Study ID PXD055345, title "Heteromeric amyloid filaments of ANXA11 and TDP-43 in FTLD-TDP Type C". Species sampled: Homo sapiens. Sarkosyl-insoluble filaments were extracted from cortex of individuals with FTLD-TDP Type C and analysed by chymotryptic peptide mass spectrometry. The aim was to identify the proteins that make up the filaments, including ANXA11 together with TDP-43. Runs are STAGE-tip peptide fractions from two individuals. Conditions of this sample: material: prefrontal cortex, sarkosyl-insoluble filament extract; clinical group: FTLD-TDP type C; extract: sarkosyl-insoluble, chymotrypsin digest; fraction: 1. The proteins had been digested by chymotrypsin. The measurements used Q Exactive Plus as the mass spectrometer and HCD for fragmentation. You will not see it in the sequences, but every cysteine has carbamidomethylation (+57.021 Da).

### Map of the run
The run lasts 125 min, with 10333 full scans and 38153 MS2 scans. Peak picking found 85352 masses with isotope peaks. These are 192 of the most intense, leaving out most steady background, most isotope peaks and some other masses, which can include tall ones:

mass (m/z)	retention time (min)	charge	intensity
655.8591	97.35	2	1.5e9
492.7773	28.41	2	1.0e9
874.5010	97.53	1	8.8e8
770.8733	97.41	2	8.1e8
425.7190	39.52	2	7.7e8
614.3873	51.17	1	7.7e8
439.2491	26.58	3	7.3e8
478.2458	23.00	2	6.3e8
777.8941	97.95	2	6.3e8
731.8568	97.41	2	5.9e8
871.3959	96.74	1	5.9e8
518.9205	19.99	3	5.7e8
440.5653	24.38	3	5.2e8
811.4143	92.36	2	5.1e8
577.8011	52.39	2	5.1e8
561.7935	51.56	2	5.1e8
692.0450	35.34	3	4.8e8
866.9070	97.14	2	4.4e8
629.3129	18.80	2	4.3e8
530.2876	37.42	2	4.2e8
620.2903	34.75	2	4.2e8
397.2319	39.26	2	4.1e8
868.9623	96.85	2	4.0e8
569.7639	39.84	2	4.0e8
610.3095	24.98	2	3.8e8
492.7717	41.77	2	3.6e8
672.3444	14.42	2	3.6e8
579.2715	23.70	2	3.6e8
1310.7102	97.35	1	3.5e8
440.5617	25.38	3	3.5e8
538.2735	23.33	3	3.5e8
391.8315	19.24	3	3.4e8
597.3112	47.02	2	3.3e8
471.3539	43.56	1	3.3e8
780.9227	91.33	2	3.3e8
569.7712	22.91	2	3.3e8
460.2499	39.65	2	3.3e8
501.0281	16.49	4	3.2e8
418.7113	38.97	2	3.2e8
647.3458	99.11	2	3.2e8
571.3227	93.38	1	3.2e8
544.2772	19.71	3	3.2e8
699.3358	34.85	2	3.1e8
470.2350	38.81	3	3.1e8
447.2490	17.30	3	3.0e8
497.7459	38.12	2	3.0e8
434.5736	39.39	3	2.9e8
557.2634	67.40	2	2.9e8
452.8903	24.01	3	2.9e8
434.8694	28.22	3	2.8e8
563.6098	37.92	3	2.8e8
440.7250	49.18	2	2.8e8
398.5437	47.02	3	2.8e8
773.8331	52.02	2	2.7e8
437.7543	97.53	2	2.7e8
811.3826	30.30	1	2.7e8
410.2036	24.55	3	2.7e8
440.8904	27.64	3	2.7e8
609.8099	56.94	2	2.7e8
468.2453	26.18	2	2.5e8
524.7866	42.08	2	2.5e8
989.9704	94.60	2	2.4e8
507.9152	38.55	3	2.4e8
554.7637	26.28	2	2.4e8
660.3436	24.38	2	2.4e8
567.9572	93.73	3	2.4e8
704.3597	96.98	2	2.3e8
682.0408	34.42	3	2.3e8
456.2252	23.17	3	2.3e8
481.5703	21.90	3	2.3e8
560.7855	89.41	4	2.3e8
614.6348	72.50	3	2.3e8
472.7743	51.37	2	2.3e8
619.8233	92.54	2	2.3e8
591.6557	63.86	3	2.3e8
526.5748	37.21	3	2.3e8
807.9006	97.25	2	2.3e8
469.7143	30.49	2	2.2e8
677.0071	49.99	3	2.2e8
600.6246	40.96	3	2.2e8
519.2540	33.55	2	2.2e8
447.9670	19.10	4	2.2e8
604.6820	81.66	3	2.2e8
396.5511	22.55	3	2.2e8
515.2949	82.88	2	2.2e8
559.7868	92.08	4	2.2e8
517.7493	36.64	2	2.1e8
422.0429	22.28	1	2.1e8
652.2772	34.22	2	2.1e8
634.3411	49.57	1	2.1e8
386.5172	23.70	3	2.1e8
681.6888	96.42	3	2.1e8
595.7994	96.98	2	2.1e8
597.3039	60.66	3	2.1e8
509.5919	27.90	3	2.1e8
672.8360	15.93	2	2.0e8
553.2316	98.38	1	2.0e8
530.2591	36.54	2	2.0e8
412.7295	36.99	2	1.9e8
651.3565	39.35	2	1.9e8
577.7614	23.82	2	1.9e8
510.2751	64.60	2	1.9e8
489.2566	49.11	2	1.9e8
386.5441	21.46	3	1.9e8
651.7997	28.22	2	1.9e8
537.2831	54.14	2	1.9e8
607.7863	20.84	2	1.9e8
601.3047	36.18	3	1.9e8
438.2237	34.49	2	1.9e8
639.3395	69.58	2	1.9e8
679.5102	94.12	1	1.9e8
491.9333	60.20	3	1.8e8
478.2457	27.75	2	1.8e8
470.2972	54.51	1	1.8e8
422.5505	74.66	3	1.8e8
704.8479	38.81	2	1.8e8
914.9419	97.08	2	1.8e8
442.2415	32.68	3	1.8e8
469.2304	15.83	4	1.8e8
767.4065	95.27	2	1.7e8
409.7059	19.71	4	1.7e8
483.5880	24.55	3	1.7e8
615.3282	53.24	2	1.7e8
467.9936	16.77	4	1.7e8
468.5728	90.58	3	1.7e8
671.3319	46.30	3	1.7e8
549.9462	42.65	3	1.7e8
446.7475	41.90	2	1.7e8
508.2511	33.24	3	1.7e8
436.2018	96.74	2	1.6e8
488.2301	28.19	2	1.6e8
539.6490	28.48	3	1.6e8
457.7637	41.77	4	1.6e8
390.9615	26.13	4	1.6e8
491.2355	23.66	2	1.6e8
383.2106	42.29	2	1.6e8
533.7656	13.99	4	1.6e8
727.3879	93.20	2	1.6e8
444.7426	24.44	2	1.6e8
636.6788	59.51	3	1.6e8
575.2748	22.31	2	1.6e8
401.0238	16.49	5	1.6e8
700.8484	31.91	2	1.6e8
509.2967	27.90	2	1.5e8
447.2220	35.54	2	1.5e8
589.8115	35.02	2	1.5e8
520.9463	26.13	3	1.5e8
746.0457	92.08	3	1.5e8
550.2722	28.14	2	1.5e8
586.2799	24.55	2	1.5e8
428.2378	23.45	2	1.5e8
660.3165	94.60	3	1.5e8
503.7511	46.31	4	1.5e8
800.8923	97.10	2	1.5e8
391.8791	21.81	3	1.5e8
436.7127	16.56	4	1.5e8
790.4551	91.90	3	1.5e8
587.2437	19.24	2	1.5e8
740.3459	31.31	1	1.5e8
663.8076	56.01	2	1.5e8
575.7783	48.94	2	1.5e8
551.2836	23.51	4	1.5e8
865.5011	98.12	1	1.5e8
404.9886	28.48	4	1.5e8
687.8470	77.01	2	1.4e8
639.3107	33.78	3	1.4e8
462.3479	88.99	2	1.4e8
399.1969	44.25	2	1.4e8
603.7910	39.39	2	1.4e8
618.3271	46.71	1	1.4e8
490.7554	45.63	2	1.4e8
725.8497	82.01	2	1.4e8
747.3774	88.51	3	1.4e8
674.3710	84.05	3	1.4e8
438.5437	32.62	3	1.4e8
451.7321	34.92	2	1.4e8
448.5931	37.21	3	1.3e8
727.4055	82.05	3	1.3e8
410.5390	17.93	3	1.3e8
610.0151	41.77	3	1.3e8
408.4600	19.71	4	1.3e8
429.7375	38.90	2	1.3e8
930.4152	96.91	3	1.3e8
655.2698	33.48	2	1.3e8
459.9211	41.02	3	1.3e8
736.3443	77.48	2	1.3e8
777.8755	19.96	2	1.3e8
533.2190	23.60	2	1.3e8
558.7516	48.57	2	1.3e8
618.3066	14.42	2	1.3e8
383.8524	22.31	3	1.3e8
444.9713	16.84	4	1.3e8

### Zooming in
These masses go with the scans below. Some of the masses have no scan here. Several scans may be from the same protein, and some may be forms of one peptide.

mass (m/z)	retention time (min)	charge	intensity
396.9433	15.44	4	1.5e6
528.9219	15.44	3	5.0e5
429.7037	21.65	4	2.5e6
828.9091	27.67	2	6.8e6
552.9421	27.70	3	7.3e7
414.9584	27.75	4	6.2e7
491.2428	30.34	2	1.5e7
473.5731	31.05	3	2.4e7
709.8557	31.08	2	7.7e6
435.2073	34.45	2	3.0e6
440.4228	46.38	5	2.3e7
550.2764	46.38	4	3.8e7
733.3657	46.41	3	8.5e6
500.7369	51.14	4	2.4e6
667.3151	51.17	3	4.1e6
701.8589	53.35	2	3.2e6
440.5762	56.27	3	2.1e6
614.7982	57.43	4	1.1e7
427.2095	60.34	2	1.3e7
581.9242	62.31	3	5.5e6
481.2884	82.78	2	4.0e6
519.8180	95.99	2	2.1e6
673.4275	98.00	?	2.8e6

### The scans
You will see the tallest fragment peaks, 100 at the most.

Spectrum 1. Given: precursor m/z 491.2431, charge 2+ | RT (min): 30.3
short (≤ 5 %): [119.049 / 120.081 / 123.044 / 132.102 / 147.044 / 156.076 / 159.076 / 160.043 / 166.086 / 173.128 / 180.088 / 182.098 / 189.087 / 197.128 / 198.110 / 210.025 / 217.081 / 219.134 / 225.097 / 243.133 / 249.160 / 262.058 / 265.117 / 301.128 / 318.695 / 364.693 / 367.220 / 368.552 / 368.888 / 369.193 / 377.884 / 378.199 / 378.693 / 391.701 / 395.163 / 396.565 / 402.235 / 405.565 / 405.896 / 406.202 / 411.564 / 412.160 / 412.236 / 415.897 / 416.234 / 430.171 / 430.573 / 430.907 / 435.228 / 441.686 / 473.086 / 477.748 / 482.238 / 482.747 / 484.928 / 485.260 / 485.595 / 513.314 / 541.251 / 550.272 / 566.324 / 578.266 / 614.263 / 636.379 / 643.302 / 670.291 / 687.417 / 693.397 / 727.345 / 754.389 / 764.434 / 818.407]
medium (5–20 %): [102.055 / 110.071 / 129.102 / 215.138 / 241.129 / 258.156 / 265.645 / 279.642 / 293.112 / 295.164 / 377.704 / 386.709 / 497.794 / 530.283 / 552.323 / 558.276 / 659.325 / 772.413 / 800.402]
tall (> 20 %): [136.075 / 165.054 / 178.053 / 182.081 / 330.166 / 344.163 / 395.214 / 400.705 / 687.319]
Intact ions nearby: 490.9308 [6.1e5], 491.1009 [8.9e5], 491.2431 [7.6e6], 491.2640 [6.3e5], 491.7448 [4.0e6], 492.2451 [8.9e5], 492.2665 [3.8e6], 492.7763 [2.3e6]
Hits:
1. TRHYELY (0.98)
Protein: Septin-11 (SEPTIN11, Q9NVA2) (or a close relative)
Fragment annotation: 687.319 is b5, 344.163 is b5^2+, 136.075 is Y immonium, 182.081 is y1, 395.214 is b3, 400.705 is b6^2+, 558.276 is b4, 800.402 is b6, 295.164 is y2, 659.325 is a5, 279.642 is b4^2+, 110.071 is H immonium, 258.156 is b2, 102.055 is E immonium, 772.413 is a6, 293.112 is internal YE, 241.129 is b2-NH3, 530.283 is a4, 215.138 is internal EL-CO, 670.291 is b5-NH3, 243.133 is internal EL, 301.128 is internal HY, 430.171 is internal HYE, 482.238 is p-H2O^2+, 265.117 is internal YE-CO, 412.160 is internal HYE-H2O, 391.701 is b6-H2O^2+, 367.220 is a3, 541.251 is b4-NH3

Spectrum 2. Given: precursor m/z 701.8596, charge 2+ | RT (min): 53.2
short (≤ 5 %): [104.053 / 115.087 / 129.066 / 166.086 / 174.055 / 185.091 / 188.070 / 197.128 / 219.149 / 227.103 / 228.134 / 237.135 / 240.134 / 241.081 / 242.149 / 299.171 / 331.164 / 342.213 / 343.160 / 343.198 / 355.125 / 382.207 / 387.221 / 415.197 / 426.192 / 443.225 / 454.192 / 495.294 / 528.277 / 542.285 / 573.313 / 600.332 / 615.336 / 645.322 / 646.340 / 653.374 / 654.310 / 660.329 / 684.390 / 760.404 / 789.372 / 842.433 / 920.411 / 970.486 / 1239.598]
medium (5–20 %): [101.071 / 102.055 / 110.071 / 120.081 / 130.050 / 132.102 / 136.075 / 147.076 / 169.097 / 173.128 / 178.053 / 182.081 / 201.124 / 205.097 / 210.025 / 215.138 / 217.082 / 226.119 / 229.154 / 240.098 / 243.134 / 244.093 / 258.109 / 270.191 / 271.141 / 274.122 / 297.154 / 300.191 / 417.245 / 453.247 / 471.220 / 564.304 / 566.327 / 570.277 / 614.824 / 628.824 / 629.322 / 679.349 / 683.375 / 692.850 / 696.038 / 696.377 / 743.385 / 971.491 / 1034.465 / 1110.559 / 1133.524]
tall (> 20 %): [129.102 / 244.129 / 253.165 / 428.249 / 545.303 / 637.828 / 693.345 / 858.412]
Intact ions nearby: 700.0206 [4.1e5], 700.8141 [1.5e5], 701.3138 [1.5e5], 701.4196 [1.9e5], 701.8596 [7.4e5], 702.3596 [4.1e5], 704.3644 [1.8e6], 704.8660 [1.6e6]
Hits:
1. IRVNMEDLREQ (0.99)
Protein: Septin-11 (SEPTIN11, Q9NVA2) (or a close relative)
Fragment annotation: 545.303 is y4, 858.412 is b7, 693.345 is p-NH3^2+, 253.165 is b2-NH3, 1133.524 is y9, 147.076 is y1, 564.304 is b9^2+, 270.191 is b2, 102.055 is E immonium, 101.071 is Q immonium, 971.491 is b8, 629.322 is b10^2+ M+1, 628.824 is b10^2+, 258.109 is y2-H2O, 692.850 is p-H2O^2+, 743.385 is b6, 130.050 is y1-NH3, 528.277 is y4-NH3, 789.372 is y6, 660.329 is y5, 129.066 is y1-H2O, 415.197 is y3-NH3, 645.322 is y10^2+, 104.053 is M immonium, 920.411 is y7

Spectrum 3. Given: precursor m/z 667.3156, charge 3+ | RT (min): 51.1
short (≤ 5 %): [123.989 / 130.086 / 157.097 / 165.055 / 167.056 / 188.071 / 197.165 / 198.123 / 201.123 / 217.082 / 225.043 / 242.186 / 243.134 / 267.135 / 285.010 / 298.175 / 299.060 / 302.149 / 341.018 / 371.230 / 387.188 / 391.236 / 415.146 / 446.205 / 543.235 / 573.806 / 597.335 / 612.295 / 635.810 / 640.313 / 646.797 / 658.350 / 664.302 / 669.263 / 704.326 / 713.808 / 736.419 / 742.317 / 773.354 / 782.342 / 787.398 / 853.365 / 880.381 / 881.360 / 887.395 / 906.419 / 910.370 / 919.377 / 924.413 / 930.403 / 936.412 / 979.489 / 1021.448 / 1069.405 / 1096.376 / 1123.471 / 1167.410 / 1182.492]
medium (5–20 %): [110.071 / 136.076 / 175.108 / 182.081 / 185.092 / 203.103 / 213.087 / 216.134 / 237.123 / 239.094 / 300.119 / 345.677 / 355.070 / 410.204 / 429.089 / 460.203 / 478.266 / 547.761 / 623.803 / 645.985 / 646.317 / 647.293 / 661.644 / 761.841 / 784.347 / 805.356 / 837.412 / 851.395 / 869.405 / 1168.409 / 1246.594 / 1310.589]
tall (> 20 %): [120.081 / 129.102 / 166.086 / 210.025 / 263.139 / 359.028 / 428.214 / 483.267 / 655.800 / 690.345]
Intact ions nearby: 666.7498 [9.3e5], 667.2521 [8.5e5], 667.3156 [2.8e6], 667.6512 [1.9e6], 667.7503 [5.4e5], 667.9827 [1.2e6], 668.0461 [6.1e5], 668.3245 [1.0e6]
Hits:
1. KLEEM[Oxidation]GFKDTDPDSKPF (0.99)
Protein: Septin-11 (SEPTIN11, Q9NVA2) (or a close relative)
Fragment annotation: 263.139 is y2, 120.081 is F immonium, 166.086 is y1, 428.214 is internal PDSK, 655.800 is b11^2+, 690.345 is y6, 869.405 is b15^2+, 478.266 is y4, 460.203 is internal KDTD, 300.119 is internal PDS, 646.317 is p-CH4SO^3+ M+1, 851.395 is b7, 805.356 is b14^2+, 647.293 is b11-NH3^2+, 345.677 is y6^2+, 761.841 is b13^2+, 1310.589 is b11, 661.644 is p-NH3^3+, 645.985 is p-CH4SO^3+, 547.761 is b9^2+, 1246.594 is b11-CH4SO, 742.317 is y13-NH3^2+, 787.398 is b7-CH4SO, 242.186 is b2, 371.230 is b3, 979.489 is b8, 1021.448 is y9, 391.236 is y3, 906.419 is y8, 704.326 is b6, 415.146 is internal DPDS, 646.797 is b11-H2O^2+

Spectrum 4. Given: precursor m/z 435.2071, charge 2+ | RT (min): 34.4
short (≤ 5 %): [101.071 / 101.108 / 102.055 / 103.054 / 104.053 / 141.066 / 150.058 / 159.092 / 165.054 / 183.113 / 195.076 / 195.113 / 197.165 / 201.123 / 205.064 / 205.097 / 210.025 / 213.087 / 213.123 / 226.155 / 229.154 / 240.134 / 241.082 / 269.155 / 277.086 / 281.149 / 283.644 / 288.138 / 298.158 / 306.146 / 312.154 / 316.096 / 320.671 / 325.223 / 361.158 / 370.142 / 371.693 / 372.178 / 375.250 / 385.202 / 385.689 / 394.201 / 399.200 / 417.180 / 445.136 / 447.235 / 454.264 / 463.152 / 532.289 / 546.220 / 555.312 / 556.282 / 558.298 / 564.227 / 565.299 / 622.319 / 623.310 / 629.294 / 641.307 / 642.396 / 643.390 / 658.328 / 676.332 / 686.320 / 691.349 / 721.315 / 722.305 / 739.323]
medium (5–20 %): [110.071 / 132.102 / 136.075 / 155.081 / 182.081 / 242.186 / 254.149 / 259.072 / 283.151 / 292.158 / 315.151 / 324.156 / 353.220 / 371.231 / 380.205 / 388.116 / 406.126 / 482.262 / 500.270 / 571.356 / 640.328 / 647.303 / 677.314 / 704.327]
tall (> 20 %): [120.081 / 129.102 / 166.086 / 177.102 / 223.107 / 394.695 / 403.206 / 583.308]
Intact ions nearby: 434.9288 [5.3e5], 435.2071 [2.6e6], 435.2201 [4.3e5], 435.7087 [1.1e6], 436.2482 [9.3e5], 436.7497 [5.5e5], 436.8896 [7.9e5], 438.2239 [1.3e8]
Against scan 3, this peptide measures about 1130.53 Da lighter. The peaks in common include scan 3's b2, b3, b6 and y1.
Hits:
1. KLEEM[Oxidation]GF (0.99)
Protein: Septin-11 (SEPTIN11, Q9NVA2) (or a close relative)
Fragment annotation: 120.081 is F immonium, 166.086 is y1, 223.107 is y2, 583.308 is b5-CH4SO, 403.206 is p-CH4SO^2+, 500.270 is b4, 704.327 is b6, 324.156 is b5^2+, 640.328 is b6-CH4SO, 677.314 is y6-CH4SO, 388.116 is internal EEM[Oxidation]-H2O, 371.231 is b3, 315.151 is b5-H2O^2+, 406.126 is internal EEM[Oxidation], 242.186 is b2, 647.303 is b5, 353.220 is b3-H2O, 482.262 is b4-H2O, 686.320 is b6-H2O, 370.142 is y3, 102.055 is E immonium, 306.146 is y3-CH4SO, 463.152 is internal EEM[Oxidation]G, 564.227 is y5-CH4SO, 676.332 is a6, 205.097 is y2-H2O, 629.294 is b5-H2O, 104.053 is M immonium, 101.108 is a1, 372.178 is internal LEE

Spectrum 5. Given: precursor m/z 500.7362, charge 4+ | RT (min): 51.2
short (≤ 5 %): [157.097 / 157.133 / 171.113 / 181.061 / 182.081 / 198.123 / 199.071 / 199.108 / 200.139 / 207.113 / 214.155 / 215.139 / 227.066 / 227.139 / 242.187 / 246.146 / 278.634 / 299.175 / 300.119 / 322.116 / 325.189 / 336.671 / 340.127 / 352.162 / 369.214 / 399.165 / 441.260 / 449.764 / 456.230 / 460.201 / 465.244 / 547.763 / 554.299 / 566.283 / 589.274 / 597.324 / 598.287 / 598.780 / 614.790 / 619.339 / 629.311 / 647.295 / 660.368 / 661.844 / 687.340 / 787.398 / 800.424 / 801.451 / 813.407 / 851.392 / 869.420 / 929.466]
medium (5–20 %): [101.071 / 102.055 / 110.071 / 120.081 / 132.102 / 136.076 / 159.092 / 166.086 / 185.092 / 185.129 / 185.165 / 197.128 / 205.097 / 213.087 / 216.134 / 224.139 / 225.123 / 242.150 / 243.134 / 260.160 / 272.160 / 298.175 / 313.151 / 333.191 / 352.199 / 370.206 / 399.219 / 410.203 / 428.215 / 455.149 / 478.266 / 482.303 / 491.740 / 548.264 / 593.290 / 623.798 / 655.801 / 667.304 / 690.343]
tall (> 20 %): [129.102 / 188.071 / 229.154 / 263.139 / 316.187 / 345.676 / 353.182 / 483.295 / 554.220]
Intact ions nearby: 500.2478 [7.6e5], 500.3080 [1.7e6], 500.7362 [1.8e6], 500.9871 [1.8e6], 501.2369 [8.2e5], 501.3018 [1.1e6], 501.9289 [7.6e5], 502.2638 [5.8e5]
Same neutral mass as scan 3, in a different charge state and at about the same time. Recurring here: scan 3's b7, b9^2+, b11^2+, y1, y2, y4, y6 and y6^2+.
Hits:
1. KLEEM[Oxidation]GFKDTDPDSKPF (0.99)
Protein: Septin-11 (SEPTIN11, Q9NVA2) (or a close relative)
Fragment annotation: 345.676 is y6^2+, 263.139 is y2, 120.081 is F immonium, 655.801 is b11^2+, 478.266 is y4, 690.343 is y6, 593.290 is y5, 166.086 is y1, 102.055 is E immonium, 548.264 is b9^2+ M+1, 242.187 is b2, 547.763 is b9^2+, 851.392 is b7, 598.287 is b10^2+, 336.671 is y6-H2O^2+, 787.398 is b7-CH4SO, 589.274 is b10-H2O^2+

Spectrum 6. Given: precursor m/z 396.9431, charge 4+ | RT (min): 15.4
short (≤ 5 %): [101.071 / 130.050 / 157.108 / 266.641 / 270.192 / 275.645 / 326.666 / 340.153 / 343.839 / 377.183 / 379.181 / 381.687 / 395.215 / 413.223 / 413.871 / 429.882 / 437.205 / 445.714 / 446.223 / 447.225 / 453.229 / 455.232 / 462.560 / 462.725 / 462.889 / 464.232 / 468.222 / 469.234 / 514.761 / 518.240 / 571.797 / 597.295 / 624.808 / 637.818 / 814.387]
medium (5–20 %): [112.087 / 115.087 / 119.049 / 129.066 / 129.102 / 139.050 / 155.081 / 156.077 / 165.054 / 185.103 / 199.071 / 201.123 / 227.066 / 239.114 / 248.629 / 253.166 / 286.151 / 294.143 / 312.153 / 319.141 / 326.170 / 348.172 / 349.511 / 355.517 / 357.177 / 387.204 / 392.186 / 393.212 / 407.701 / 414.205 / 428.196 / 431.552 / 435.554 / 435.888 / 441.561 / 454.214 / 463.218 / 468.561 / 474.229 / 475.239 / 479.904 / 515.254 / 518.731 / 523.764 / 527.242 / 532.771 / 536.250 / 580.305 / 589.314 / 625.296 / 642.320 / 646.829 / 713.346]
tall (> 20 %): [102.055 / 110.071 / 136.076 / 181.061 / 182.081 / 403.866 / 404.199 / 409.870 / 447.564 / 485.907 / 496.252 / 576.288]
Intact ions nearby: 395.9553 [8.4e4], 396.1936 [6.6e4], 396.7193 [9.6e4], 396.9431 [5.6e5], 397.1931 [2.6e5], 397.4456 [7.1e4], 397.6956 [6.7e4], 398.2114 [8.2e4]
Hits:
1. EDLREQTHTRHY (0.99)
Protein: Septin-11 (SEPTIN11, Q9NVA2) (or a close relative)
Fragment annotation: 136.076 is Y immonium, 110.071 is H immonium, 409.870 is y9^3+, 447.564 is y10^3+, 576.288 is y4, 496.252 is b4-H2O, 102.055 is a1, 485.907 is y11^3+, 182.081 is y1, 357.177 is y5^2+, 407.701 is y6^2+, 112.087 is R-NH3 immonium, 527.242 is y8-H2O^2+, 227.066 is b2-H2O, 463.218 is y7-NH3^2+, 713.346 is y5, 348.172 is y5-H2O^2+, 319.141 is y2, 475.239 is y3, 625.296 is b5-H2O, 536.250 is y8^2+, 468.561 is b11^3+, 515.254 is internal REQT, 239.114 is internal TH, 286.151 is internal RE, 248.629 is b4-H2O^2+, 414.205 is internal REQ, 428.196 is b7-NH3^2+, 101.071 is Q immonium, 624.808 is b10-H2O^2+, 462.725 is y7-H2O^2+, 270.192 is internal LR, 340.153 is b3-H2O, 468.222 is internal QTHT, 814.387 is y6, 377.183 is b6-H2O^2+, 395.215 is internal HTR

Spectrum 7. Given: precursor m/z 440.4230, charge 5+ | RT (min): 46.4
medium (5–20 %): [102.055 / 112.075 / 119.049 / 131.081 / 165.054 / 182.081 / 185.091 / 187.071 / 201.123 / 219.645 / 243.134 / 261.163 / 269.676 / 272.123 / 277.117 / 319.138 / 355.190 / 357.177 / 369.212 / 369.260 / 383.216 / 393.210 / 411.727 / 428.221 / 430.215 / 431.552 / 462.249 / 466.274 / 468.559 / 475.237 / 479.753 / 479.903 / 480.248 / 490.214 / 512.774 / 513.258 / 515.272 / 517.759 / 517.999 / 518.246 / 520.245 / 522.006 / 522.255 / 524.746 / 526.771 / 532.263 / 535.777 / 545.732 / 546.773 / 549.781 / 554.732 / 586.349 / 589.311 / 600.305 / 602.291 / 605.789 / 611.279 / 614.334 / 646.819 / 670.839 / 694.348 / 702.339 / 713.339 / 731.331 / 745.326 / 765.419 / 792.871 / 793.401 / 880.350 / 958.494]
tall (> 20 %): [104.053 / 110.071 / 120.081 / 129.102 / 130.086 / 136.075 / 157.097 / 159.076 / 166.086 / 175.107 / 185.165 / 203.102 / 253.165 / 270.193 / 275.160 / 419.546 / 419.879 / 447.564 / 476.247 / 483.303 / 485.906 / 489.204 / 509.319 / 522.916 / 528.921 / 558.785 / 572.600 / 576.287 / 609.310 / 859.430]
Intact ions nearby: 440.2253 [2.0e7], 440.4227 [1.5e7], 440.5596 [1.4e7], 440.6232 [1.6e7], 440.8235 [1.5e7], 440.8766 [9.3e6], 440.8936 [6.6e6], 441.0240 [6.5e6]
Relative to scan 6, the neutral mass is about 613.34 Da heavier. Recurring here: that scan's y1, y2, y3, y4, y5, y5^2+, y10^3+ and y11^3+.
Hits:
1. IRVNMEDLREQTHTRHY (0.99)
Protein: Septin-11 (SEPTIN11, Q9NVA2) (or a close relative)
Fragment annotation: 447.564 is y10^3+, 136.075 is Y immonium, 483.303 is b4, 528.921 is y12^3+, 110.071 is H immonium, 485.906 is y11^3+, 104.053 is M immonium, 253.165 is b2-NH3, 576.287 is y4, 419.879 is b10^3+ M+1, 419.546 is b10^3+, 572.600 is y13^3+, 270.193 is b2, 182.081 is y1, 102.055 is E immonium, 792.871 is y12^2+, 614.334 is b5, 713.339 is y5, 369.260 is b3, 357.177 is y5^2+, 605.789 is y9-NH3^2+, 466.274 is b4-NH3, 586.349 is a5, 475.237 is y3, 670.839 is y10^2+, 319.138 is y2

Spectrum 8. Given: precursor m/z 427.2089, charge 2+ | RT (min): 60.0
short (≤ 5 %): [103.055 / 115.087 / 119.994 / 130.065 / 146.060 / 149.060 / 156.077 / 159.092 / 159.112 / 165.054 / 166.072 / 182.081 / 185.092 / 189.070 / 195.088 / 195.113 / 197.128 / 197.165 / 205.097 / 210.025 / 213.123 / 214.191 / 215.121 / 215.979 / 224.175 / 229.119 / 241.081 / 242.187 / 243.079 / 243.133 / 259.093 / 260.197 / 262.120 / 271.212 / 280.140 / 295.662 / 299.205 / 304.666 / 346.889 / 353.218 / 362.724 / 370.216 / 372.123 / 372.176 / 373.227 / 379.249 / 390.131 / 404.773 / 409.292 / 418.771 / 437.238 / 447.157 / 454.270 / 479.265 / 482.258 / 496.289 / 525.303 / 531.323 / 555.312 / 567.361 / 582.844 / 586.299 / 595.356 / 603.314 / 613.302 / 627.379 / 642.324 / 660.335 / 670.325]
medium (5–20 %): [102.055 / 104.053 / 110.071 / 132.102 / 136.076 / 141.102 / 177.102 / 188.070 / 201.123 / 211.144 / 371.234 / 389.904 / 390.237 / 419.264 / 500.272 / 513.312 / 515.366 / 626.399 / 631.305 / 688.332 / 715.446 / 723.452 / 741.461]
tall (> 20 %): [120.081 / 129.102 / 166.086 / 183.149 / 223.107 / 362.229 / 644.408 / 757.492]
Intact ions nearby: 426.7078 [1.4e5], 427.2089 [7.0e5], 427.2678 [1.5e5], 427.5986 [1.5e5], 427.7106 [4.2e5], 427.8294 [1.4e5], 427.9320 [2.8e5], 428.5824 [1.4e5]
Compared with scan 4, the neutral mass is about 16.00 Da lighter. The peaks in common include that scan's b2, b3, b4, y1 and y2. Moved by the same mass: that scan's b5 to 631.305, b6 to 688.332.
Hits:
1. KLEEMGF (0.99)
Protein: Septin-11 (SEPTIN11, Q9NVA2) (or a close relative)
Fragment annotation: 120.081 is F immonium, 166.086 is y1, 223.107 is y2, 371.234 is b3, 104.053 is M immonium, 500.272 is b4, 688.332 is b6, 102.055 is E immonium, 631.305 is b5, 670.325 is b6-H2O, 613.302 is b5-H2O, 353.218 is b3-H2O, 482.258 is b4-H2O, 390.131 is internal EEM, 372.176 is internal LEE, 660.335 is a6, 205.097 is y2-H2O, 242.187 is b2, 603.314 is a5, 447.157 is internal EEMG, 372.123 is internal EEM-H2O, 214.191 is a2, 224.175 is b2-H2O

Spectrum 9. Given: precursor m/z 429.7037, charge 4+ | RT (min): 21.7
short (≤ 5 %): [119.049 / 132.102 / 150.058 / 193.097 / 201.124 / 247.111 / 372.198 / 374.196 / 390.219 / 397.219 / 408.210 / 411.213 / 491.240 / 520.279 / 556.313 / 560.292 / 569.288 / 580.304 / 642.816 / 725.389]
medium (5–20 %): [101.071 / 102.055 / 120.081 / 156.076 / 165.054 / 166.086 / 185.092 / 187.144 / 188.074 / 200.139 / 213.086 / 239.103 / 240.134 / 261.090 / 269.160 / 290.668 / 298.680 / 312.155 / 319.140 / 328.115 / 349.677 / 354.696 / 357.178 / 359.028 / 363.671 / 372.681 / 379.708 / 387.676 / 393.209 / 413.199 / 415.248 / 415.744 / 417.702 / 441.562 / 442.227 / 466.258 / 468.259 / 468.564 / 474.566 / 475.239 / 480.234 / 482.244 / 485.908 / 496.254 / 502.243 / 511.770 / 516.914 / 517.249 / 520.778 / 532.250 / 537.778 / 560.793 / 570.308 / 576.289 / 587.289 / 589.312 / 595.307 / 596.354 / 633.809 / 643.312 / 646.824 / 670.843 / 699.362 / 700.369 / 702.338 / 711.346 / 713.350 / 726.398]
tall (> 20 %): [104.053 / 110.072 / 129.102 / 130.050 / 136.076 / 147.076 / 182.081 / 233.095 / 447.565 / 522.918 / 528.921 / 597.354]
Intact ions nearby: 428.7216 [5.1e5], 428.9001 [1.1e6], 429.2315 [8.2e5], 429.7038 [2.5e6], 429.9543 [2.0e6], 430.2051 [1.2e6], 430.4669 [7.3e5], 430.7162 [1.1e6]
Relative to scan 6, this peptide measures about 131.04 Da heavier. Recurring here: that scan's y1, y2, y3, y4, y5, y5^2+, y10^3+ and y11^3+.
Hits:
1. MEDLREQTHTRHY (0.99)
Protein: Septin-11 (SEPTIN11, Q9NVA2) (or a close relative)
Fragment annotation: 136.076 is Y immonium, 104.053 is M immonium, 447.565 is y10^3+, 110.072 is H immonium, 528.921 is y12^3+, 182.081 is y1, 233.095 is a2, 576.289 is y4, 485.908 is y11^3+, 261.090 is b2, 102.055 is E immonium, 101.071 is Q immonium, 475.239 is y3, 319.140 is y2, 713.350 is y5, 357.178 is y5^2+, 387.676 is b6^2+, 670.843 is y10^2+

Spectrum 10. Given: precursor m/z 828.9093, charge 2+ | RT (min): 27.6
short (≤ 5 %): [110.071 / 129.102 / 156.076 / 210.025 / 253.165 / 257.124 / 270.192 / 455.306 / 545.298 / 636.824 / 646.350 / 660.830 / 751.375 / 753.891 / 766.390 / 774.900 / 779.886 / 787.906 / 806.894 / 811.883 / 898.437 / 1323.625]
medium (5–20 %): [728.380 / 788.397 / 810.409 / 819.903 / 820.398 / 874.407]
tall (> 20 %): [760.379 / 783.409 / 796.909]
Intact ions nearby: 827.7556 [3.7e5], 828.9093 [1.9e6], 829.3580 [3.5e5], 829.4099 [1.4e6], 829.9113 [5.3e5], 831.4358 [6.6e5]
Hits:
1. IRVNM[Oxidation]EDLREQTH (0.99)
Protein: Septin-11 (SEPTIN11, Q9NVA2) (or a close relative)
Fragment annotation: 796.909 is p-CH4SO^2+, 783.409 is y6, 820.398 is p-NH3^2+, 874.407 is b7, 810.409 is b7-CH4SO, 819.903 is p-H2O^2+, 156.076 is y1, 253.165 is b2-NH3, 751.375 is b12^2+, 110.071 is H immonium, 257.124 is y2, 898.437 is y7, 270.192 is b2, 636.824 is b10^2+, 1323.625 is y11-CH4SO, 766.390 is y6-NH3

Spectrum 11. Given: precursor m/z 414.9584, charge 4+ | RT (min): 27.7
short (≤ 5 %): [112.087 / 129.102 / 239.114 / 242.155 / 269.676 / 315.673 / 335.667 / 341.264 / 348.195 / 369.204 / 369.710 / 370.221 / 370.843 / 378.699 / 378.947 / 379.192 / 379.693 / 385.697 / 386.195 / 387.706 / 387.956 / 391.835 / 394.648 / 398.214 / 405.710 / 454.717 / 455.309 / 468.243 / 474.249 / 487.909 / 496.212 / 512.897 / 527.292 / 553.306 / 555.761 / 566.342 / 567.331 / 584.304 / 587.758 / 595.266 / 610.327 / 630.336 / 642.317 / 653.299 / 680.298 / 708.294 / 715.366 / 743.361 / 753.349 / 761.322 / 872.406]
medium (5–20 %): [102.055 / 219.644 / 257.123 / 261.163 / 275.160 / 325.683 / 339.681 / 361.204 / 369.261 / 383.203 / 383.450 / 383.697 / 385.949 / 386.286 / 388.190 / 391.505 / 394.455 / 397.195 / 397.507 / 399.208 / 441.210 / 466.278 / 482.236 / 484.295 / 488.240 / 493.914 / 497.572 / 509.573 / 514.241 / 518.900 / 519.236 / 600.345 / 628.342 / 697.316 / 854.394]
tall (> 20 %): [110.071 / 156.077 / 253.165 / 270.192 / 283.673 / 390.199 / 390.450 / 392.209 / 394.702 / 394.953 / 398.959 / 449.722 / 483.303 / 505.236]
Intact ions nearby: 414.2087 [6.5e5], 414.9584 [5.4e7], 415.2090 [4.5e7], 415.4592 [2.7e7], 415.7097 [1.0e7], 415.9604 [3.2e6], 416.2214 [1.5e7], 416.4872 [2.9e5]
The same neutral mass as scan 10, in a different charge state and at about the same time. Shared peaks include scan 10's b2, y1 and y2.
Hits:
1. IRVNM[Oxidation]EDLREQTH (0.99)
Protein: Septin-11 (SEPTIN11, Q9NVA2) (or a close relative)
Fragment annotation: 392.209 is y6^2+, 156.077 is y1, 110.071 is H immonium, 483.303 is b4, 253.165 is b2-NH3, 449.722 is y7^2+, 398.959 is p-CH4SO^4+, 505.236 is y8-H2O^2+, 270.192 is b2, 399.208 is p-CH4SO^4+ M+1, 514.241 is y8^2+, 383.203 is y6-H2O^2+, 257.123 is y2, 383.697 is y6-NH3^2+, 369.261 is b3, 102.055 is E immonium, 441.210 is y7-NH3^2+, 466.278 is b4-NH3, 315.673 is b5^2+, 630.336 is b5, 242.155 is b4^2+, 239.114 is y2-H2O, 112.087 is R-NH3 immonium, 335.667 is y5^2+, 455.309 is a4, 341.264 is a3, 587.758 is y9^2+, 370.221 is internal RVN, 527.292 is internal LREQ, 555.761 is y9-CH4SO^2+, 566.342 is b5-CH4SO, 653.299 is y5-NH3, 496.212 is y4-H2O

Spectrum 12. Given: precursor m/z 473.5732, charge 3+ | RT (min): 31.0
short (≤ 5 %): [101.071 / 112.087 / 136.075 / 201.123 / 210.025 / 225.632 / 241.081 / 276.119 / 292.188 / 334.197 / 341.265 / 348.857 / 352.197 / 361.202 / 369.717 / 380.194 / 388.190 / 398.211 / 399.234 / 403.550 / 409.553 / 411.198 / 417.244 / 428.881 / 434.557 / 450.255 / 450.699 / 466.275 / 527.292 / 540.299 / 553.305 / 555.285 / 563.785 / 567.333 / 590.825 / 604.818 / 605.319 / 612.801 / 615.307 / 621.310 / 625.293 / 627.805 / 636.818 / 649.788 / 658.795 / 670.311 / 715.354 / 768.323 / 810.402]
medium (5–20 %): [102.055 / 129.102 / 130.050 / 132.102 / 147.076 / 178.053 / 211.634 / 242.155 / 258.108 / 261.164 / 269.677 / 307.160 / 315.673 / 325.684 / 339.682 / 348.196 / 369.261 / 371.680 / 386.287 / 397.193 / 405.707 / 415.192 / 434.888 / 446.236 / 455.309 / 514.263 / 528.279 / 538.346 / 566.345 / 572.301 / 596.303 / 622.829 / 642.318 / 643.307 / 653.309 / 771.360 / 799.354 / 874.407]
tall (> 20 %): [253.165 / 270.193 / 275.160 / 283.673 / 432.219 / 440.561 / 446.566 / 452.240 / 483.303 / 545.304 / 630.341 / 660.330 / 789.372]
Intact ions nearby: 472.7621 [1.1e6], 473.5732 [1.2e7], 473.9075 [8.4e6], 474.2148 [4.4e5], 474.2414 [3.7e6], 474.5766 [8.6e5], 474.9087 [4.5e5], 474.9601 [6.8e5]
Against scan 2, the neutral mass is about 15.99 Da heavier. Shared peaks include that scan's b2, y1, y4, y5 and y6. Shifted by that mass, divided by the ion's charge: scan 2's b7 to 874.407, b9^2+ to 572.301, b10^2+ to 636.818, y10^2+ to 653.309.
Hits:
1. IRVNM[Oxidation]EDLREQ (0.99)
Protein: Septin-11 (SEPTIN11, Q9NVA2) (or a close relative)
Fragment annotation: 545.304 is y4, 660.330 is y5, 483.303 is b4, 253.165 is b2-NH3, 432.219 is y3, 452.240 is p-CH4SO^3+, 789.372 is y6, 270.193 is b2, 630.341 is b5, 102.055 is E immonium, 315.673 is b5^2+, 771.360 is y6-H2O, 130.050 is y1-NH3, 242.155 is b4^2+, 147.076 is y1, 653.309 is y10^2+, 258.108 is y2-H2O, 415.192 is y3-NH3, 528.279 is y4-NH3, 643.307 is y5-NH3, 874.407 is b7, 572.301 is b9^2+, 369.261 is b3, 514.263 is internal EDLR, 307.160 is b5-NH3^2+, 642.318 is y5-H2O, 455.309 is a4, 371.680 is b6-NH3^2+, 466.275 is b4-NH3, 101.071 is Q immonium, 636.818 is b10^2+, 276.119 is y2, 621.310 is y10-CH4SO^2+, 527.292 is y4-H2O, 341.265 is a3, 399.234 is internal LRE, 380.194 is b6^2+, 112.087 is R-NH3 immonium, 563.785 is b9-NH3^2+

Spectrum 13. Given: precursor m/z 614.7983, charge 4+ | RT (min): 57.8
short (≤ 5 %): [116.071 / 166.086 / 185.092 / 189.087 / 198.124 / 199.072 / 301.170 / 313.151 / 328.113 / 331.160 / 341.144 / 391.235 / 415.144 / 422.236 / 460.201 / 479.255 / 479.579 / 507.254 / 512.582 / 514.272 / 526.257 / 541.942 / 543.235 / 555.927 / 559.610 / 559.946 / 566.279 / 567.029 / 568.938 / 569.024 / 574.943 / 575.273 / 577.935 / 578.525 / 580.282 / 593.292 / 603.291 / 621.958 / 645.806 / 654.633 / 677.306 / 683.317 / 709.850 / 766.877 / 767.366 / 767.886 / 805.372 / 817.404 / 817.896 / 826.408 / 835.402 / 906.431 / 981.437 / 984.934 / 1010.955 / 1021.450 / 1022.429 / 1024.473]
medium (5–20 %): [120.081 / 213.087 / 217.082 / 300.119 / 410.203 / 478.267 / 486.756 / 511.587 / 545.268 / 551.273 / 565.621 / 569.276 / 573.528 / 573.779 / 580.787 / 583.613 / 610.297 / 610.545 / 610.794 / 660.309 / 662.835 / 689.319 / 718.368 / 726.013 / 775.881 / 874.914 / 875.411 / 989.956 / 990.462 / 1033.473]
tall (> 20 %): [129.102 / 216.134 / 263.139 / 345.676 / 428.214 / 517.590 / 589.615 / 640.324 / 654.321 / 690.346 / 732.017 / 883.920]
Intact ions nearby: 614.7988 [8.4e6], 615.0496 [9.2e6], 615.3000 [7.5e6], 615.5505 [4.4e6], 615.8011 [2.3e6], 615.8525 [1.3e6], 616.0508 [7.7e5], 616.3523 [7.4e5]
Compared with scan 3, the neutral mass is about 456.24 Da heavier. Recurring here: scan 3's y1, y2, y3, y4, y6, y6^2+ and y9. Shifted by that mass, divided by the ion's charge: scan 3's b9^2+ to 775.881 (b12^2+ here), b11^2+ to 883.920 (b14^2+ here), b13^2+ to 989.956 (b16^2+ here), b14^2+ to 1033.473 (b17^2+ here).
Hits:
1. RRCKLEEMGFKDTDPDSKPF (0.99)
Protein: Septin-11 (SEPTIN11, Q9NVA2) (or a close relative)
Fragment annotation: 263.139 is y2, 589.615 is b14^3+, 690.346 is y6, 883.920 is b14^2+, 654.321 is b10^2+, 428.214 is internal PDSK, 517.590 is b12^3+, 732.017 is b18^3+, 216.134 is internal SK, 345.676 is y6^2+, 660.309 is b16^3+, 775.881 is b12^2+, 718.368 is b11^2+, 551.273 is b13^3+, 580.787 is b9^2+, 300.119 is internal PDS, 610.545 is p-NH3^4+, 120.081 is F immonium, 478.267 is y4, 213.087 is internal DP, 689.319 is b17^3+, 990.462 is b16^2+ M+1, 610.794 is p-NH3^4+ M+1, 875.411 is b14-NH3^2+, 610.297 is p-H2O^4+, 486.756 is b7^2+, 874.914 is b14-H2O^2+, 989.956 is b16^2+, 1033.473 is b17^2+, 217.082 is internal DT, 593.292 is y5, 422.236 is b6^2+, 198.124 is internal SK-H2O, 189.087 is internal DT-CO, 1024.473 is b17-H2O^2+, 575.273 is y10^2+, 817.404 is b13-H2O^2+, 199.072 is internal DT-H2O, 817.896 is b13-NH3^2+, 415.144 is internal DPDS, 805.372 is y7, 1021.450 is y9, 391.235 is y3, 313.151 is internal DSK-H2O, 766.877 is b12-H2O^2+, 767.366 is y19^3+, 331.160 is internal DSK, 185.092 is internal DP-CO, 328.113 is internal DPD, 166.086 is y1, 645.806 is b10-NH3^2+, 301.170 is b4^2+, 460.201 is internal KDTD, 709.850 is b11-NH3^2+, 981.437 is b16-NH3^2+, 826.408 is b13^2+

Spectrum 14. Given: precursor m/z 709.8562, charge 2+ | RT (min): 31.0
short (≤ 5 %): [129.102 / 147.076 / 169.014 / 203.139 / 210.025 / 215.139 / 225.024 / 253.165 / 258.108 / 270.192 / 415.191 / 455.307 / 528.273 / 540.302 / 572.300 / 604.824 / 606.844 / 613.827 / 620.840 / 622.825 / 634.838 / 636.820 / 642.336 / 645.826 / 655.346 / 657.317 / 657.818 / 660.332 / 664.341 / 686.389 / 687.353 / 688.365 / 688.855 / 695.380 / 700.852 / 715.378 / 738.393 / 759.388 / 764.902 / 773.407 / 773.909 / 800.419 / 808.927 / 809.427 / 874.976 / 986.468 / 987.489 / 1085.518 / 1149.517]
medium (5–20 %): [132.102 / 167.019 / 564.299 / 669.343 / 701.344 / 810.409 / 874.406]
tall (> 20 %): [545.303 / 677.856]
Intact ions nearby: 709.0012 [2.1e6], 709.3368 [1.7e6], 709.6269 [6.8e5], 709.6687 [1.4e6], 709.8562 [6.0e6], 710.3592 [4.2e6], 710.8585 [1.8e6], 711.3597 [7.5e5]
Same neutral mass as scan 12, in a different charge state and at about the same time. Shared peaks include scan 12's b2, b7, b9^2+, b10^2+, y1, y4 and y5.
Hits:
1. IRVNM[Oxidation]EDLREQ (0.99)
Protein: Septin-11 (SEPTIN11, Q9NVA2) (or a close relative)
Fragment annotation: 677.856 is p-CH4SO^2+, 545.303 is y4, 874.406 is b7, 810.409 is b7-CH4SO, 701.344 is p-NH3^2+, 253.165 is b2-NH3, 700.852 is p-H2O^2+, 636.820 is b10^2+, 572.300 is b9^2+, 660.332 is y5, 258.108 is y2-H2O, 270.192 is b2, 1085.518 is y9-CH4SO, 987.489 is b8, 147.076 is y1, 1149.517 is y9, 415.191 is y3-NH3, 528.273 is y4-NH3, 759.388 is b6, 695.380 is b6-CH4SO

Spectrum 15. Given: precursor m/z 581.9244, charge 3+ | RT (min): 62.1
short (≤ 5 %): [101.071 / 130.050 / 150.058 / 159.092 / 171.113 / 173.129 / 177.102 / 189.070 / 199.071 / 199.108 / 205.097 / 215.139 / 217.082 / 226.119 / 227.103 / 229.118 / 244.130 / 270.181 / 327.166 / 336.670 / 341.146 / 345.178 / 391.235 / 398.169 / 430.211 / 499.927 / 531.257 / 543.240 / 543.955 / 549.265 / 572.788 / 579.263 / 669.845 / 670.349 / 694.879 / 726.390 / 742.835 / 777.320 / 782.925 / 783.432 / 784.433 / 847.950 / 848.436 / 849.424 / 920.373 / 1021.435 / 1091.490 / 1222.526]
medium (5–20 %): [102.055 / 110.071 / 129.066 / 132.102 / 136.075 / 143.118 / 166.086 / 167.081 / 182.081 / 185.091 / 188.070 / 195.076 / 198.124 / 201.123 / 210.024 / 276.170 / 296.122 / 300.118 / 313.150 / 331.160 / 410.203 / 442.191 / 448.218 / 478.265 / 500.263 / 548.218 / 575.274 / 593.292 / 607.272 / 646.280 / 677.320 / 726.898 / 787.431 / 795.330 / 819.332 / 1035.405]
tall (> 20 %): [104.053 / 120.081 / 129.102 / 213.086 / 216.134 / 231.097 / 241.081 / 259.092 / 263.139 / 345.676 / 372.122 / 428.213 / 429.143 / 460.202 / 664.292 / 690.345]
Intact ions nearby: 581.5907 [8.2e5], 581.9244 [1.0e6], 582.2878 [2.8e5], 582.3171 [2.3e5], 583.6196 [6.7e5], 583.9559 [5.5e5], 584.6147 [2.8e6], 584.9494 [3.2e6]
Hits:
1. EEMGFKDTDPDSKPF at M+1 (0.99)
Protein: Septin-11 (SEPTIN11, Q9NVA2) (or a close relative)
Fragment annotation: 263.139 is y2, 345.676 is y6^2+, 104.053 is M immonium, 690.345 is y6, 428.213 is internal PDSK, 231.097 is a2, 213.086 is internal DP, 120.081 is F immonium, 216.134 is internal SK, 259.092 is b2, 460.202 is internal KDTD, 429.143 is b4-H2O, 241.081 is b2-H2O, 372.122 is b3-H2O, 478.265 is y4, 1035.405 is b9-H2O, 593.292 is y5, 300.118 is internal PDS, 102.055 is a1, 185.091 is internal DP-CO, 819.332 is b7-H2O, 166.086 is y1, 575.274 is y10^2+, 677.320 is y12^2+, 331.160 is internal DSK, 448.218 is internal GFKD, 276.170 is internal FK, 313.150 is internal DSK-H2O, 198.124 is internal SK-H2O, 217.082 is internal DT, 391.235 is y3, 327.166 is internal KDT-H2O, 920.373 is b8-H2O, 336.670 is y6-H2O^2+, 244.130 is internal KD, 742.835 is y13^2+, 199.071 is internal DT-H2O, 205.097 is internal GF, 177.102 is internal GF-CO, 189.070 is internal MG, 345.178 is internal KDT

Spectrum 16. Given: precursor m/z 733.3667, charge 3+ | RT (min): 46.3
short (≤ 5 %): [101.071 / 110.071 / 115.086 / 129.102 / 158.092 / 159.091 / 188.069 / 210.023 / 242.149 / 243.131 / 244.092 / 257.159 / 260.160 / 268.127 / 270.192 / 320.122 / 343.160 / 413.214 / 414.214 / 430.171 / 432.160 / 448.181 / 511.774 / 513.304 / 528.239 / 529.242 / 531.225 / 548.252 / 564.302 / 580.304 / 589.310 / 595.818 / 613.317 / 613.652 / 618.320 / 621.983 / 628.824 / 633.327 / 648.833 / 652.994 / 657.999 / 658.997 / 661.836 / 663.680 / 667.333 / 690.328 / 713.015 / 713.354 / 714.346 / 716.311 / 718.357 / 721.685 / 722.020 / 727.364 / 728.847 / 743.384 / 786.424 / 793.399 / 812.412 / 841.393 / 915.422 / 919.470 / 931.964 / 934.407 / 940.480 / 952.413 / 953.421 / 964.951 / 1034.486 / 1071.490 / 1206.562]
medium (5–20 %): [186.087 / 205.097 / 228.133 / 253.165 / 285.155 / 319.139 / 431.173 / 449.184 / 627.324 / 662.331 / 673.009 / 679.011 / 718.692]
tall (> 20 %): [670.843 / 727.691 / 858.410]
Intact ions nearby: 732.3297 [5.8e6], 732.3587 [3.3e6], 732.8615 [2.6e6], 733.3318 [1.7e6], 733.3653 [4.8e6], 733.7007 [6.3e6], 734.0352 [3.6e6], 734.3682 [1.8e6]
Same neutral mass as scan 7, in a different charge state and at about the same time. Shared peaks include that scan's b2, y2 and y10^2+.
Hits:
1. IRVNMEDLREQTHTRHY (0.99)
Protein: Septin-11 (SEPTIN11, Q9NVA2) (or a close relative)
Fragment annotation: 670.843 is y10^2+, 858.410 is b7, 727.691 is p-NH3^3+, 662.331 is y10-NH3^2+, 253.165 is b2-NH3, 319.139 is y2, 964.951 is y15^2+, 110.071 is H immonium, 940.480 is b15^2+, 931.964 is b15-NH3^2+, 727.364 is p-H2O^3+, 743.384 is b6, 101.071 is Q immonium, 915.422 is y14^2+, 270.192 is b2, 1071.490 is y8, 661.836 is y10-H2O^2+, 1034.486 is y16-NH3^2+, 564.302 is b9^2+, 841.393 is b7-NH3, 628.824 is b10^2+

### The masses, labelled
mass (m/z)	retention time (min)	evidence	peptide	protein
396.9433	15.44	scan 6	EDLREQTHTRHY	SEPTIN11 (or a close relative)
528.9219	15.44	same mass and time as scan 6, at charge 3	EDLREQTHTRHY	SEPTIN11 (or a close relative)
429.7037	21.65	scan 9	MEDLREQTHTRHY	SEPTIN11 (or a close relative)
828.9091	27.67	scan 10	IRVNM[Oxidation]EDLREQTH	SEPTIN11 (or a close relative)
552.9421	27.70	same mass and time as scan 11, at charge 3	IRVNM[Oxidation]EDLREQTH	SEPTIN11 (or a close relative)
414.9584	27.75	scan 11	IRVNM[Oxidation]EDLREQTH	SEPTIN11 (or a close relative)
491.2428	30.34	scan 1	TRHYELY	SEPTIN11 (or a close relative)
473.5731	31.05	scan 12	IRVNM[Oxidation]EDLREQ	SEPTIN11 (or a close relative)
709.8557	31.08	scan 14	IRVNM[Oxidation]EDLREQ	SEPTIN11 (or a close relative)
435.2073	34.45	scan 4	KLEEM[Oxidation]GF	SEPTIN11 (or a close relative)
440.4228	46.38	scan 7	IRVNMEDLREQTHTRHY	SEPTIN11 (or a close relative)
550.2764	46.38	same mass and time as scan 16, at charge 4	IRVNMEDLREQTHTRHY	SEPTIN11 (or a close relative)
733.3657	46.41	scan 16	IRVNMEDLREQTHTRHY	SEPTIN11 (or a close relative)
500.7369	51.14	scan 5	KLEEM[Oxidation]GFKDTDPDSKPF	SEPTIN11 (or a close relative)
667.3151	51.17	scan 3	KLEEM[Oxidation]GFKDTDPDSKPF	SEPTIN11 (or a close relative)
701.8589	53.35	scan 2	IRVNMEDLREQ	SEPTIN11 (or a close relative)
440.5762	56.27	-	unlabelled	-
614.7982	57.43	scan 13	RRCKLEEMGFKDTDPDSKPF	SEPTIN11 (or a close relative)
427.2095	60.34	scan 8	KLEEMGF	SEPTIN11 (or a close relative)
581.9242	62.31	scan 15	EEMGFKDTDPDSKPF at M+1	SEPTIN11 (or a close relative)
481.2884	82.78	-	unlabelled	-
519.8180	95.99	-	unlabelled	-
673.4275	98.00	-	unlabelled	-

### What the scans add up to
- Scans 1, 2, 3, 4, 5, 6, 7, 8, 9, 10, 11, 12, 13, 14, 15 and 16: 10 peptides of Septin-11 (SEPTIN11, Q9NVA2). These scans cover residues 278-317 of its 429 residues. Each could also come from a close relative.